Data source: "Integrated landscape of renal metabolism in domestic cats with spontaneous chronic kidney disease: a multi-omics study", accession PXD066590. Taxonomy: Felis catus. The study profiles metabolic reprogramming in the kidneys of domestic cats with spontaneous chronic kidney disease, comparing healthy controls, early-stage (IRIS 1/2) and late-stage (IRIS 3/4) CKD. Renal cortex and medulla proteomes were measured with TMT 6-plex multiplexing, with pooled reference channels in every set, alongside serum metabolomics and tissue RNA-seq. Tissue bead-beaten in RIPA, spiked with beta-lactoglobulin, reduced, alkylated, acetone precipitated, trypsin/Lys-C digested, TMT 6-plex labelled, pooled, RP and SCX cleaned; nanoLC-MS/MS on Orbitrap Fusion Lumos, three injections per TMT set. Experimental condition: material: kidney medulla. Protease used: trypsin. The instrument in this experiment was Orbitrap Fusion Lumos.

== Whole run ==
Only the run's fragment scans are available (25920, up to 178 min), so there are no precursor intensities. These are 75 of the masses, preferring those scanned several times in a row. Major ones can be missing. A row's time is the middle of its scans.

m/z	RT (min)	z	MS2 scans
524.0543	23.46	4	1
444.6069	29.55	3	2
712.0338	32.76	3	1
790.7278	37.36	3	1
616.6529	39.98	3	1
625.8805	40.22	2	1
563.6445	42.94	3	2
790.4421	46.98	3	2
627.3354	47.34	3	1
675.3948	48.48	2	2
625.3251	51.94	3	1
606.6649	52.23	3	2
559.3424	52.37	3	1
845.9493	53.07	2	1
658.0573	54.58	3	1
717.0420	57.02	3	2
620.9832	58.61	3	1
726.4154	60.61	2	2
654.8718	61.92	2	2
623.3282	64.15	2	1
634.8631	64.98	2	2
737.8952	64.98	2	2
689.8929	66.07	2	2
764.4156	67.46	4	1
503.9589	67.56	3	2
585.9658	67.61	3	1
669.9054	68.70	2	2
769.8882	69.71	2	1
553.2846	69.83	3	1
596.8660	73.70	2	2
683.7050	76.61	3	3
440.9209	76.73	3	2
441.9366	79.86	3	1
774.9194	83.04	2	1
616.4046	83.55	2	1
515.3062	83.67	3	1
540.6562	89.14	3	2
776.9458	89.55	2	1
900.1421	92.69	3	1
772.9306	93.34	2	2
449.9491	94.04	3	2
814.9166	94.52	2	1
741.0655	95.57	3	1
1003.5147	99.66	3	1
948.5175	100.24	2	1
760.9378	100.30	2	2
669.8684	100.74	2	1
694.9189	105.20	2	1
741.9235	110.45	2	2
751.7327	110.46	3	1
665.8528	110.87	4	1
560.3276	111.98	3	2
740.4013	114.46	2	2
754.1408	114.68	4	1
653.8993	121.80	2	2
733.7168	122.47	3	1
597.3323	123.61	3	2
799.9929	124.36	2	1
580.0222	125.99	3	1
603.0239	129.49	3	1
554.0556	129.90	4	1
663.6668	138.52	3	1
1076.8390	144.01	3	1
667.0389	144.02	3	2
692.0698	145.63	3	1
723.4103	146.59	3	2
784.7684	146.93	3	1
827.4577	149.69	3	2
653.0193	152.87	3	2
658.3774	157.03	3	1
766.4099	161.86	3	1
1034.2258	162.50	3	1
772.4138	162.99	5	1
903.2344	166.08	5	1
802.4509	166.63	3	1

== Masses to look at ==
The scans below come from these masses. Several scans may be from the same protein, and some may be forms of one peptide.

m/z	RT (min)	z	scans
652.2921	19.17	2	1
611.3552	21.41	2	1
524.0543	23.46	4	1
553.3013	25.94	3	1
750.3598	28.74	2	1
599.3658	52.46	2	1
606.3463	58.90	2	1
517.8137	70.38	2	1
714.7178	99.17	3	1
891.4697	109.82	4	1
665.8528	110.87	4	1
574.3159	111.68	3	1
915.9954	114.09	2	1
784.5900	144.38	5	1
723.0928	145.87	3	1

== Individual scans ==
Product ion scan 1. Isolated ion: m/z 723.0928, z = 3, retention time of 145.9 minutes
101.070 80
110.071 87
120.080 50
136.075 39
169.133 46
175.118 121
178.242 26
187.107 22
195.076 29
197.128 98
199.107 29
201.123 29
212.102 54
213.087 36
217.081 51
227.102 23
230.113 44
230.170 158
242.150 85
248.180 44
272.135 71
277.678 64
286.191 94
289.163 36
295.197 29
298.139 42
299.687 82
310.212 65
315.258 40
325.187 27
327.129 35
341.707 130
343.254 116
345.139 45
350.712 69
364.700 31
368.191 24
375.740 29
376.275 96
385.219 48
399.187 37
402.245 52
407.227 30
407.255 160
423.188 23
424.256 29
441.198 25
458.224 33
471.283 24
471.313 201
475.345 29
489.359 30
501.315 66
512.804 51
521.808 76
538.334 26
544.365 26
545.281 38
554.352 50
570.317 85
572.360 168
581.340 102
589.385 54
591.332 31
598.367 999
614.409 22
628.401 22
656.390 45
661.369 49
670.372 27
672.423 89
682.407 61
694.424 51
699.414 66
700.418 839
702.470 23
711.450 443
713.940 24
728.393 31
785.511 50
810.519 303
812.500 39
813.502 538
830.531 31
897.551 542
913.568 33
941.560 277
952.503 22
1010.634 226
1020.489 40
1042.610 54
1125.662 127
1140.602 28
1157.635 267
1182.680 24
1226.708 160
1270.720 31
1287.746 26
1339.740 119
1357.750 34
Ranked matches:
1) [+229.1629]-IQTQLQTDLSVIPVINR 0.99
Protein: Aminopeptidase N (ANPEP, P79171)
Matched peaks:
immonium Q: 101.07
int. PV-CO: 169.13
y1: 175.12
int. SV: 187.11
int. PV: 197.13
int. LS: 201.12
int. QT-H2O: 212.10
int. TD: 217.08
int. QT: 230.11
intact tag: 230.17
int. QL: 242.15
y2-NH3: 272.14
y2: 289.16
y5^2+: 299.69
int. VIP: 310.21
a1: 315.26
int. QTD-H2O: 327.13
b1: 343.25
int. QTD: 345.14
y3-NH3: 385.22
y3: 402.25
int. PVIN: 424.26
int. LQTD: 458.22
b2: 471.31
y4: 501.32
a3: 544.37
b3-H2O: 554.35
b3: 572.36
y5-NH3: 581.34
y5: 598.37
a4: 672.42
b4-H2O: 682.41
y6-NH3: 694.42
b4: 700.42
y6: 711.45
a5: 785.51
y7: 810.52
b5: 813.50
y8: 897.55
a6: 913.57
b6: 941.56
y9: 1010.63
b7: 1042.61
y10: 1125.66
b8-NH3: 1140.60
b8: 1157.64
y11: 1226.71
b9: 1270.72
b10-H2O: 1339.74
b10: 1357.75

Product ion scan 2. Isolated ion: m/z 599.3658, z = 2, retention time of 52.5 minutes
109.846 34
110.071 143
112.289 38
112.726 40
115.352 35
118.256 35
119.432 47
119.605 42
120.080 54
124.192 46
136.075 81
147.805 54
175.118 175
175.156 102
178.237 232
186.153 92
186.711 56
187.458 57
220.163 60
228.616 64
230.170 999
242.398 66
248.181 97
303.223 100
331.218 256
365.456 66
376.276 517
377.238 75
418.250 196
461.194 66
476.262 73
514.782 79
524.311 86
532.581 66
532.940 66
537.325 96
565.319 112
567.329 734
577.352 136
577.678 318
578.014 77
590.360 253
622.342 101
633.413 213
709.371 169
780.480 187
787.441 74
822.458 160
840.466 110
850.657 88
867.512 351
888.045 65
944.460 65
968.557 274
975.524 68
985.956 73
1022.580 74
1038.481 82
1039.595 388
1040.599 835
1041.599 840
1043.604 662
Ranked matches:
1) [+229.1629]-TSFGSLK[+229.1629] 0.99
Protein: NADH dehydrogenase [ubiquinone] flavoprotein 1, mitochondrial (NDUFV1, A0ABI7YUI9)
Matched peaks:
immonium F: 120.08
intact tag: 230.17
a1: 303.22
b1: 331.22
y1: 376.28
b2: 418.25
a3: 537.33
b3: 565.32
prec-H2O^2+: 590.36
b4: 622.34
y4: 633.41
b5: 709.37
y5: 780.48
b6: 822.46
y6: 867.51

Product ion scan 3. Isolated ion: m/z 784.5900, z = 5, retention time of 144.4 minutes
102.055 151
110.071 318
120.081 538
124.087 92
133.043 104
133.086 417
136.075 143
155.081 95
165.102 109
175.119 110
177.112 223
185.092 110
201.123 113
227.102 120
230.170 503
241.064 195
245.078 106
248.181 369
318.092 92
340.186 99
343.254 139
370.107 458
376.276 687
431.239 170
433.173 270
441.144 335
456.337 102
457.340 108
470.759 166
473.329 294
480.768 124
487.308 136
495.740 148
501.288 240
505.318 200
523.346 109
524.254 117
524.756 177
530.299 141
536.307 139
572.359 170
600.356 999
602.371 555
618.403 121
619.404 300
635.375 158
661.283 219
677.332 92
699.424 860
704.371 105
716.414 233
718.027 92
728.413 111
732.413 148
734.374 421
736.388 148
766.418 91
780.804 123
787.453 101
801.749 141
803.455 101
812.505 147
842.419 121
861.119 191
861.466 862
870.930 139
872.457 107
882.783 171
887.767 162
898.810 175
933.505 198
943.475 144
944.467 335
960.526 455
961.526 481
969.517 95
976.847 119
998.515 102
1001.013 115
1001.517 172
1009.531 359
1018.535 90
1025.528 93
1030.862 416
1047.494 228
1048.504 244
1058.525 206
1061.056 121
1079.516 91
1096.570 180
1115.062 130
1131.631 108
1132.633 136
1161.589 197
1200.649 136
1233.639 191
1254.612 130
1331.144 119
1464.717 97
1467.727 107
Ranked matches:
1) [+229.1629]-SPSVVISDDEPGYDLDLFC[+57.0215]IPHHYAEDLEK[+229.1629] 0.99
Protein: Hypoxanthine phosphoribosyltransferase (HPRT1, A0ABI7W531)
Matched peaks:
immonium E: 102.06
immonium H: 110.07
immonium F: 120.08
immonium C(cam): 133.04
immonium Y: 136.08
intact tag: 230.17
int. SDD: 318.09
y1: 376.28
int. PGYD: 433.17
y2-H2O: 487.31
b3: 501.29
y2: 505.32
a4: 572.36
b4: 600.36
y3: 618.40
int. PGYDLD: 661.28
y9-NH3^2+: 677.33
b5: 699.42
y10^2+: 734.37
b6: 812.51
y12^2+: 870.93
y20^3+: 887.77
y6: 933.51
y13^2+: 944.47
y14^2+: 1001.01
y14^2+ iso1: 1001.52
y15^2+: 1058.53
y7: 1096.57
y16^2+: 1115.06
y8: 1233.64
y20^2+: 1331.14
y10: 1467.73
Probably co-isolated: [+229.1629]-ILYPDEVAC[+57.0215]VVPEVC[+57.0215]K[+229.1629] (3+, m/z 783.76): b2 456.34, y2 536.31, b3 619.40, y3 635.38, y5 861.47, b6 960.53

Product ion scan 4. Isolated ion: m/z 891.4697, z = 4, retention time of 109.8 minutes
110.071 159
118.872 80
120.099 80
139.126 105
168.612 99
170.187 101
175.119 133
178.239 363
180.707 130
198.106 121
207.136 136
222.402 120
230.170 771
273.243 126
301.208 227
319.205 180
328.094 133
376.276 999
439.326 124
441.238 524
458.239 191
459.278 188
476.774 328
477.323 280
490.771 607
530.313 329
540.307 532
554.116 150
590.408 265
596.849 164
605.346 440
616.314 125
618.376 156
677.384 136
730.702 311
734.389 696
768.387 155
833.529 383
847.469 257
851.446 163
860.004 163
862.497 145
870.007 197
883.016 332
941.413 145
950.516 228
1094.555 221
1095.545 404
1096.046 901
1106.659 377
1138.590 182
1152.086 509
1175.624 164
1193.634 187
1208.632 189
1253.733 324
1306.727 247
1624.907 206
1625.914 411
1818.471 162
Ranked matches:
1) [+229.1629]-LQGHTDVVISTAC[+57.0215]HPTENIIASAALENDK[+229.1629] 0.90
Protein: WDR5-like beta-propeller domain-containing protein (WDR5, A0ABI7VXE1)
Matched peaks:
immonium H: 110.07
intact tag: 230.17
y1: 376.28
b6^2+: 441.24
b7^2+: 490.77
b8^2+: 540.31
b9^2+: 596.85
y3: 605.35
b18^3+: 730.70
y4: 734.39
b19^3+: 768.39
y5: 847.47
b18^2+: 1095.55
b18^2+ iso1: 1096.05
b19^2+: 1152.09
b20^2+: 1208.63

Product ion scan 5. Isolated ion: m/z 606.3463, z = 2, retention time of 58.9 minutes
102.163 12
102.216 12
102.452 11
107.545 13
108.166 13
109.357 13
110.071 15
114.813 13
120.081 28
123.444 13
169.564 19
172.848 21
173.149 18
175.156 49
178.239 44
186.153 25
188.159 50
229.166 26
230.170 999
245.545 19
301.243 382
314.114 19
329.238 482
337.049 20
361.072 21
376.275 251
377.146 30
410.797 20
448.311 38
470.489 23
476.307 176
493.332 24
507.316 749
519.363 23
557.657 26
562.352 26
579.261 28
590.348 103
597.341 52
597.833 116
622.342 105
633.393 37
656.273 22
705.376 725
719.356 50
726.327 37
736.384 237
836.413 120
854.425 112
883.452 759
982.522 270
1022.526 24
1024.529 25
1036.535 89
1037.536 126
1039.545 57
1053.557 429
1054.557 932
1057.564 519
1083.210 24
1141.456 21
Ranked matches: no confident match

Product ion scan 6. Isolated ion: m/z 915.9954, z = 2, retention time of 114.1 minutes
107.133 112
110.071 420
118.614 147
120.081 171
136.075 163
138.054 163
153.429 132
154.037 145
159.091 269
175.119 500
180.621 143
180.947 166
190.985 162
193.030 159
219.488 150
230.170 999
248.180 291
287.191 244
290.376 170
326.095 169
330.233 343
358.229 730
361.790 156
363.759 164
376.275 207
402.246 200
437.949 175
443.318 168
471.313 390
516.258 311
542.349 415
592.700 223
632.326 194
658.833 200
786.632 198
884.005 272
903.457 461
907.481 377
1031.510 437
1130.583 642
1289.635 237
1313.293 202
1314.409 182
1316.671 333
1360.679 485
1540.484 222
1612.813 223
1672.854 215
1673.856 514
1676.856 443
Ranked matches:
1) [+229.1629]-GALAC[+57.0215]SNQVWILNR 0.99
Protein: Aminopeptidase N (ANPEP, P79171)
Matched peaks:
immonium W: 159.09
y1: 175.12
intact tag: 230.17
b1: 287.19
a2: 330.23
b2: 358.23
y3: 402.25
a3: 443.32
b3: 471.31
b4: 542.35
b7: 903.46
prec-NH3^2+: 907.48
b8: 1031.51
b9: 1130.58
y10: 1289.64
b10: 1316.67
y11: 1360.68

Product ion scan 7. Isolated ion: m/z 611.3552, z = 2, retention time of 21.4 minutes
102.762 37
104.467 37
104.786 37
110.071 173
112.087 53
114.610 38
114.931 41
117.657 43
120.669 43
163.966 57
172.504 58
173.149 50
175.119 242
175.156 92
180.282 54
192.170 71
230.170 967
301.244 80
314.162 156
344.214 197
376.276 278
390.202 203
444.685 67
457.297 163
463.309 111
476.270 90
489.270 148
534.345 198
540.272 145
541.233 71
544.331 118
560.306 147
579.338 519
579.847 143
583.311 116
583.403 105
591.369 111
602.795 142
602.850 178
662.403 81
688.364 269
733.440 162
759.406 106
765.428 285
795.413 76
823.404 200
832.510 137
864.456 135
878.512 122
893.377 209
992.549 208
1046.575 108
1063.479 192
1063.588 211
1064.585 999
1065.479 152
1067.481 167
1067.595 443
Ranked matches:
1) [+229.1629]-C[+57.0215]VAQASK[+229.1629] 0.99
Protein: PCI domain-containing protein (PSMD11, A0ABI7XZ17)
Matched peaks:
intact tag: 230.17
y1: 376.28
b1: 390.20
y2: 463.31
b2: 489.27
y3: 534.35
b3: 560.31
y4: 662.40
b4: 688.36
y5: 733.44
b5: 759.41
y6: 832.51

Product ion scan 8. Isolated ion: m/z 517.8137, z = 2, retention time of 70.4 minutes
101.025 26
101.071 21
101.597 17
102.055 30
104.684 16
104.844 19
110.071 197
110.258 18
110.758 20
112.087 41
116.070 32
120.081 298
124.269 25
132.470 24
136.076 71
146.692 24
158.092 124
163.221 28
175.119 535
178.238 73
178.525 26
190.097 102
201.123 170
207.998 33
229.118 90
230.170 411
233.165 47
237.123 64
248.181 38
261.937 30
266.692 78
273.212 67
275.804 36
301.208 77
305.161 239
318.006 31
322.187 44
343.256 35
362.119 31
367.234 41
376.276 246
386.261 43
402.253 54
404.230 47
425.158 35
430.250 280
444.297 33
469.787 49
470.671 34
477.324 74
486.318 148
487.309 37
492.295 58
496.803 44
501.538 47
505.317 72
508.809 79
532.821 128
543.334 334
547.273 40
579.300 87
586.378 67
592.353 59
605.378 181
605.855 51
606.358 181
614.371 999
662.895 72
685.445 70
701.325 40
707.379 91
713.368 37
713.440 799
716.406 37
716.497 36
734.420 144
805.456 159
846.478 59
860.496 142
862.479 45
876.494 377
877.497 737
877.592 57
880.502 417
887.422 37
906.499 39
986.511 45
Ranked matches:
1) [+229.1629]-AELAVFR 0.99
Protein: Mannosidase alpha class 2C member 1 (MAN2C1, A0ABI7ZXG2)
Matched peaks:
immonium E: 102.06
immonium R-NH3: 112.09
immonium F: 120.08
y1-NH3: 158.09
y1: 175.12
intact tag: 230.17
a1: 273.21
b1: 301.21
y2-NH3: 305.16
y2: 322.19
a2: 402.25
y3-NH3: 404.23
b2: 430.25
y4: 492.30
prec-H2O^2+: 508.81
b3: 543.33
a4: 586.38
y5: 605.38
b4: 614.37
a5: 685.45
b5: 713.44
y6-H2O: 716.41
y6: 734.42

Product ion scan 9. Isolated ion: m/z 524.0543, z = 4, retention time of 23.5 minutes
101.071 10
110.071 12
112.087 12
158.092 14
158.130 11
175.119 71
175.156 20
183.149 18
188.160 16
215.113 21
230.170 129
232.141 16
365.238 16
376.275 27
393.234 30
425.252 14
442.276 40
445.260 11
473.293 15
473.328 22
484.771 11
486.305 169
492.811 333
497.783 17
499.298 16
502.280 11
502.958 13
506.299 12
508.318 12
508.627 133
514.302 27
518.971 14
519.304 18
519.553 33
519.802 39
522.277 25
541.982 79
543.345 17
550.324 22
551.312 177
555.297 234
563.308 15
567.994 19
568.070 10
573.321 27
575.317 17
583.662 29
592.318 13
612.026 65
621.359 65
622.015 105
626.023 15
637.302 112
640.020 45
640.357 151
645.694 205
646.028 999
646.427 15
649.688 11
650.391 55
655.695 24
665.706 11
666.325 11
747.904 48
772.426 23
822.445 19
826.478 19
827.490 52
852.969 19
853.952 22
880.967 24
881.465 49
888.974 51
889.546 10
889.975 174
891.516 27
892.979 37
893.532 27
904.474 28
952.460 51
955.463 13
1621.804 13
Ranked matches:
1) [+229.1629]-YEDK[+229.1629]DGK[+229.1629]QPIGR 0.99
Protein: NADP-dependent oxidoreductase domain-containing protein (A0ABI7ZPU9)
Matched peaks:
immonium Q: 101.07
immonium R-NH3: 112.09
y1-NH3: 158.09
y1: 175.12
y2-NH3: 215.11
intact tag: 230.17
y2: 232.14
a1: 365.24
b1: 393.23
y4-NH3: 425.25
y4: 442.28
y9^3+: 486.31
y7^2+: 492.81
b4^2+: 497.78
b7^3+: 508.63
prec-H2O^4+: 519.55
prec-NH3^4+: 519.80
b2: 522.28
int. GK[+229.1629]Q: 543.35
y8^2+: 550.32
b8^3+: 551.31
b5^2+: 555.30
b9^3+: 583.66
b10^3+: 621.36
b3: 637.30

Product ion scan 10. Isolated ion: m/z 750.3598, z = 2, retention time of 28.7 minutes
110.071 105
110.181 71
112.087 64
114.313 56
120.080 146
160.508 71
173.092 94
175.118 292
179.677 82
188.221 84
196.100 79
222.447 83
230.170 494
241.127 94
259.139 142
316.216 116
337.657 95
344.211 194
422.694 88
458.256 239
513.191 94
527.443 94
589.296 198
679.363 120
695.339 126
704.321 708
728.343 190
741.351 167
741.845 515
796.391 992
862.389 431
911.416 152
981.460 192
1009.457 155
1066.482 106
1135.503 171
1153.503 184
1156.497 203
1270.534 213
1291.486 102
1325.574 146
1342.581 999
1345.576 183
Ranked matches:
1) [+229.1629]-NNMDTGFGSATR 0.99
Protein: Aminopeptidase N (ANPEP, P79171)
Matched peaks:
immonium R-NH3: 112.09
immonium F: 120.08
int. AT: 173.09
y1: 175.12
intact tag: 230.17
y2-NH3: 259.14
a1: 316.22
b1: 344.21
b2: 458.26
b3: 589.30
y7: 695.34
b4: 704.32
prec-H2O^2+: 741.35
prec-NH3^2+: 741.85
y8: 796.39
b6: 862.39
y9: 911.42
a7: 981.46
b7: 1009.46
b8: 1066.48
b9-H2O: 1135.50
b9: 1153.50
y11: 1156.50

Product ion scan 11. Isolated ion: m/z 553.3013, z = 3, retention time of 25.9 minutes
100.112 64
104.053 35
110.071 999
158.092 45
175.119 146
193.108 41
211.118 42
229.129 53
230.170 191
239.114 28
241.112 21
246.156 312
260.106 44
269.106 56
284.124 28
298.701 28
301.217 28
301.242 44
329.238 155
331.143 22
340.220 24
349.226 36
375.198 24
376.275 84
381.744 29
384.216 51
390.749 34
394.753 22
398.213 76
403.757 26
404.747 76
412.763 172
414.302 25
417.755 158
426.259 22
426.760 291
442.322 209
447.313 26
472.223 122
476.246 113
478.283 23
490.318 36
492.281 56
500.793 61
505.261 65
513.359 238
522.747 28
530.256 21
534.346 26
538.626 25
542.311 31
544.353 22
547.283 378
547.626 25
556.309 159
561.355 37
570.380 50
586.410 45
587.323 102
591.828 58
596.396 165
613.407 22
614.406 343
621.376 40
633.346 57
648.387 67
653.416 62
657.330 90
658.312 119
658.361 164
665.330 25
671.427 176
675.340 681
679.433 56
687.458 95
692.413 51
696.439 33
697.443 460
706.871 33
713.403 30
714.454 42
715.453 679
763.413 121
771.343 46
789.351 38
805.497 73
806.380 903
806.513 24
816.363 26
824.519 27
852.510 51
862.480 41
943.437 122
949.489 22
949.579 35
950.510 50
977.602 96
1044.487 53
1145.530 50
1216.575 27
Ranked matches:
1) [+229.1629]-VLATTHMQATEAR 0.99
Protein: Aminopeptidase N (ANPEP, P79171)
Matched peaks:
immonium M: 104.05
immonium H: 110.07
y1-NH3: 158.09
y1: 175.12
int. TH-CO: 211.12
y2-NH3: 229.13
intact tag: 230.17
int. TH: 239.11
int. HM-CO: 241.11
y2: 246.16
int. MQ: 260.11
int. HM: 269.11
a1: 301.24
b1: 329.24
int. MQA: 331.14
y3: 375.20
b6-H2O^2+: 417.76
b6^2+: 426.76
b2: 442.32
y8^2+: 472.22
y4: 476.25
b7^2+: 492.28
b3: 513.36
y9^2+: 522.75
y5-NH3: 530.26
y5: 547.28
prec-NH3^3+: 547.63
b8^2+: 556.31
a4: 586.41
b9^2+: 591.83
b4-H2O: 596.40
b4: 614.41
b10-H2O^2+: 633.35
y6-H2O: 657.33
y6-NH3: 658.31
y12^2+: 665.33
y6: 675.34
a5: 687.46
b5-H2O: 697.44
b11^2+: 706.87
b5: 715.45
y7-NH3: 789.35
y7: 806.38
a6: 824.52
b6: 852.51
y8: 943.44
y9: 1044.49
y10: 1145.53
y11: 1216.58

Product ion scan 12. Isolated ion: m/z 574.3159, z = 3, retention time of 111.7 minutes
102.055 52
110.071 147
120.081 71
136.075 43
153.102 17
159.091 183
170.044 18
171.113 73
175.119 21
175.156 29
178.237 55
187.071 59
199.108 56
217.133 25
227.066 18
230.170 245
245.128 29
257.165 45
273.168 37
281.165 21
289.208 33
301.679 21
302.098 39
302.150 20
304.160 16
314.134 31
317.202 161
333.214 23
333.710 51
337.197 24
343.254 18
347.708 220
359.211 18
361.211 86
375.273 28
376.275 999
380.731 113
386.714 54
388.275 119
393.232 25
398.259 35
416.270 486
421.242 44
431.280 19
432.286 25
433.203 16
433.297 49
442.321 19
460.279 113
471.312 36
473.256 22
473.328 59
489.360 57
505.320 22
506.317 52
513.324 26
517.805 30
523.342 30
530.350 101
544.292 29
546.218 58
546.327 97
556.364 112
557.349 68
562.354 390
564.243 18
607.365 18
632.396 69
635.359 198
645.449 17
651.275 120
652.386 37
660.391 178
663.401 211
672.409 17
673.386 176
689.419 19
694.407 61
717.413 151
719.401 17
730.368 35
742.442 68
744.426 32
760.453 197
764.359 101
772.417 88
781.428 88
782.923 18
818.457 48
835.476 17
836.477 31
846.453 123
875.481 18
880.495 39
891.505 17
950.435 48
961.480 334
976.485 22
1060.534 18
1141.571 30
Ranked matches:
1) [+229.1629]-SVPFGEDPTWK[+229.1629] 0.99
Protein: Aminopeptidase N (ANPEP, P79171)
Matched peaks:
immonium E: 102.06
immonium F: 120.08
immonium W: 159.09
int. PT-CO: 171.11
int. GE: 187.07
int. PT: 199.11
int. PF-CO: 217.13
intact tag: 230.17
int. PF: 245.13
y2-NH3^2+: 273.17
a1: 289.21
int. GED: 302.10
int. PFG: 302.15
int. DPT: 314.13
b1: 317.20
y1: 376.28
y4^2+: 380.73
a2: 388.28
b2-H2O: 398.26
b2: 416.27
b3: 513.32
int. PFGED: 546.22
y2: 562.35
a4: 632.40
b4: 660.39
y3: 663.40
a5: 689.42
b5: 717.41
y4-H2O: 742.44
y4: 760.45
a6: 818.46
b6: 846.45
y5: 875.48
b7: 961.48
b9-H2O: 1141.57

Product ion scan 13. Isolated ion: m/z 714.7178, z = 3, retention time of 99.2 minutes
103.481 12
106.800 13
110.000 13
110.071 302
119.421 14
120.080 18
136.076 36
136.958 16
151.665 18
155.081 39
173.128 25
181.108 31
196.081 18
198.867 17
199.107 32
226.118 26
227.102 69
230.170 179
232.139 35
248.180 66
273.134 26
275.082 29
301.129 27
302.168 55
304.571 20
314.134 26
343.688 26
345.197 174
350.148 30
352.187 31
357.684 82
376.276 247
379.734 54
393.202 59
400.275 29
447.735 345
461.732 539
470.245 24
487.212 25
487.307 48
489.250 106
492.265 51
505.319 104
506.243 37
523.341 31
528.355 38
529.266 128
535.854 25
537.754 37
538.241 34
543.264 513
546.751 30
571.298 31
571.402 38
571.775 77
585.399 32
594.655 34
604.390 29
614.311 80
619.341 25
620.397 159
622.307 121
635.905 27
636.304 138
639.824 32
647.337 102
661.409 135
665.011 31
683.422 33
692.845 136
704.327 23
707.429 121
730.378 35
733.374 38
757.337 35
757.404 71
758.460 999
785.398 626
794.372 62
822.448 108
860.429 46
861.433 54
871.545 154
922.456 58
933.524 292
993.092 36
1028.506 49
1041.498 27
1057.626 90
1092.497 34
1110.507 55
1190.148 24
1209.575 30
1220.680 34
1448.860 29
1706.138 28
Ranked matches:
1) [+229.1629]-N[+0.9840]GSPQAHYWLPGVEK[+229.1629] 0.99
Protein: a variant or close relative of Aminopeptidase N (ANPEP, P79171)
Matched peaks:
immonium H: 110.07
immonium Y: 136.08
int. PG: 155.08
int. PQ: 226.12
intact tag: 230.17
int. HY-CO: 273.13
int. HY: 301.13
b1: 345.20
int. YW: 350.15
y1: 376.28
y5^2+: 379.73
b7^2+: 461.73
int. HYW: 487.21
y2-H2O: 487.31
b3: 489.25
y2: 505.32
b8^2+: 543.26
y3: 604.39
b9^2+: 636.30
y4: 661.41
b10^2+: 692.85
a6: 757.40
y5: 758.46
b6: 785.40
y6: 871.55
b7: 922.46
y7: 1057.63
y8: 1220.68

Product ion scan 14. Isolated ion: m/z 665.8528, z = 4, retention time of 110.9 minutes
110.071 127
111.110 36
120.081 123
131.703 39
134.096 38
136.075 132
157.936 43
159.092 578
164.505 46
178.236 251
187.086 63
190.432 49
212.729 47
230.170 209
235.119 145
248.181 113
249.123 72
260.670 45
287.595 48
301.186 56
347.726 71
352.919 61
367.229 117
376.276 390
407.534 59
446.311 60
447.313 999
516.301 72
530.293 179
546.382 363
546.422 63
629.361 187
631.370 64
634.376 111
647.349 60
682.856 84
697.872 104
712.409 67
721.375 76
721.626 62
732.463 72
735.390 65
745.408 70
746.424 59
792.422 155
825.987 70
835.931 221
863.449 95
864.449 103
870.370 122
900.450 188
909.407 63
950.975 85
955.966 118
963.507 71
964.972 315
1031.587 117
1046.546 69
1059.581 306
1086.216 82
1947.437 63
Ranked matches:
1) [+229.1629]-HYVYGPIPHTFEEEWVAK[+229.1629] 0.99
Protein: Cytochrome c oxidase subunit 4 (COX4I1, A0ABI7WGZ5)
Matched peaks:
immonium H: 110.07
immonium F: 120.08
immonium Y: 136.08
immonium W: 159.09
intact tag: 230.17
int. PH: 235.12
int. TF: 249.12
b1: 367.23
y1: 376.28
y2: 447.31
b2: 530.29
y3: 546.38
b3: 629.36
b9^2+: 647.35
b10^2+: 697.87
y4: 732.46
b4: 792.42
b12^2+: 835.93
b13^2+: 900.45
b14-H2O^2+: 955.97
b14^2+: 964.97
a7: 1031.59
b7: 1059.58

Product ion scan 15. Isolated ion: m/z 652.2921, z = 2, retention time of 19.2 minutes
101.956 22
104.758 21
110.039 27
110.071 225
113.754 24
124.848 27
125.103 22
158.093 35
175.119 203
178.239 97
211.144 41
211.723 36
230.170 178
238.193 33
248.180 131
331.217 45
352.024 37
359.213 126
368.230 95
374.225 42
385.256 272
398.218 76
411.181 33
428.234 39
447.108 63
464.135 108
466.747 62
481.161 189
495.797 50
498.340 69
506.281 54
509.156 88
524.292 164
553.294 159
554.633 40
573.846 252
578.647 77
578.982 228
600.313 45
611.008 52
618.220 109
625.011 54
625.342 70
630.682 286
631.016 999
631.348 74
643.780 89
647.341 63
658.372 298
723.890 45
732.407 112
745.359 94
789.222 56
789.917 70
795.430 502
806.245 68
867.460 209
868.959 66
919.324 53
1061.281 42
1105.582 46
Ranked matches: no reliable match

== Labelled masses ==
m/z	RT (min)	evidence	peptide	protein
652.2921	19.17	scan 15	unknown	-
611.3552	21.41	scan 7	[+229.1629]-C[+57.0215]VAQASK[+229.1629]	PSMD11
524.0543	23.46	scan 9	[+229.1629]-YEDK[+229.1629]DGK[+229.1629]QPIGR	NADP-dependent oxidoreductase domain-containing protein (A0ABI7ZPU9)
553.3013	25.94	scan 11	[+229.1629]-VLATTHMQATEAR	ANPEP
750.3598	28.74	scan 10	[+229.1629]-NNMDTGFGSATR	ANPEP
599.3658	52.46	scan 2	[+229.1629]-TSFGSLK[+229.1629]	NDUFV1
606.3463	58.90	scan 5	unknown	-
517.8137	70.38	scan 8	[+229.1629]-AELAVFR	MAN2C1
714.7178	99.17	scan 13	[+229.1629]-N[+0.9840]GSPQAHYWLPGVEK[+229.1629]	a variant or close relative of ANPEP
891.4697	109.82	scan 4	[+229.1629]-LQGHTDVVISTAC[+57.0215]HPTENIIASAALENDK[+229.1629]	WDR5
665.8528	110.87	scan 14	[+229.1629]-HYVYGPIPHTFEEEWVAK[+229.1629]	COX4I1
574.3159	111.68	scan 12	[+229.1629]-SVPFGEDPTWK[+229.1629]	ANPEP
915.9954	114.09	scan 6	[+229.1629]-GALAC[+57.0215]SNQVWILNR	ANPEP
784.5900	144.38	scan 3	[+229.1629]-SPSVVISDDEPGYDLDLFC[+57.0215]IPHHYAEDLEK[+229.1629]	HPRT1
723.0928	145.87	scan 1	[+229.1629]-IQTQLQTDLSVIPVINR	ANPEP

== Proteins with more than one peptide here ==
- Scans 1, 6, 10, 11, 12 and 13: 6 peptides of Aminopeptidase N (ANPEP, P79171) or of its close relatives.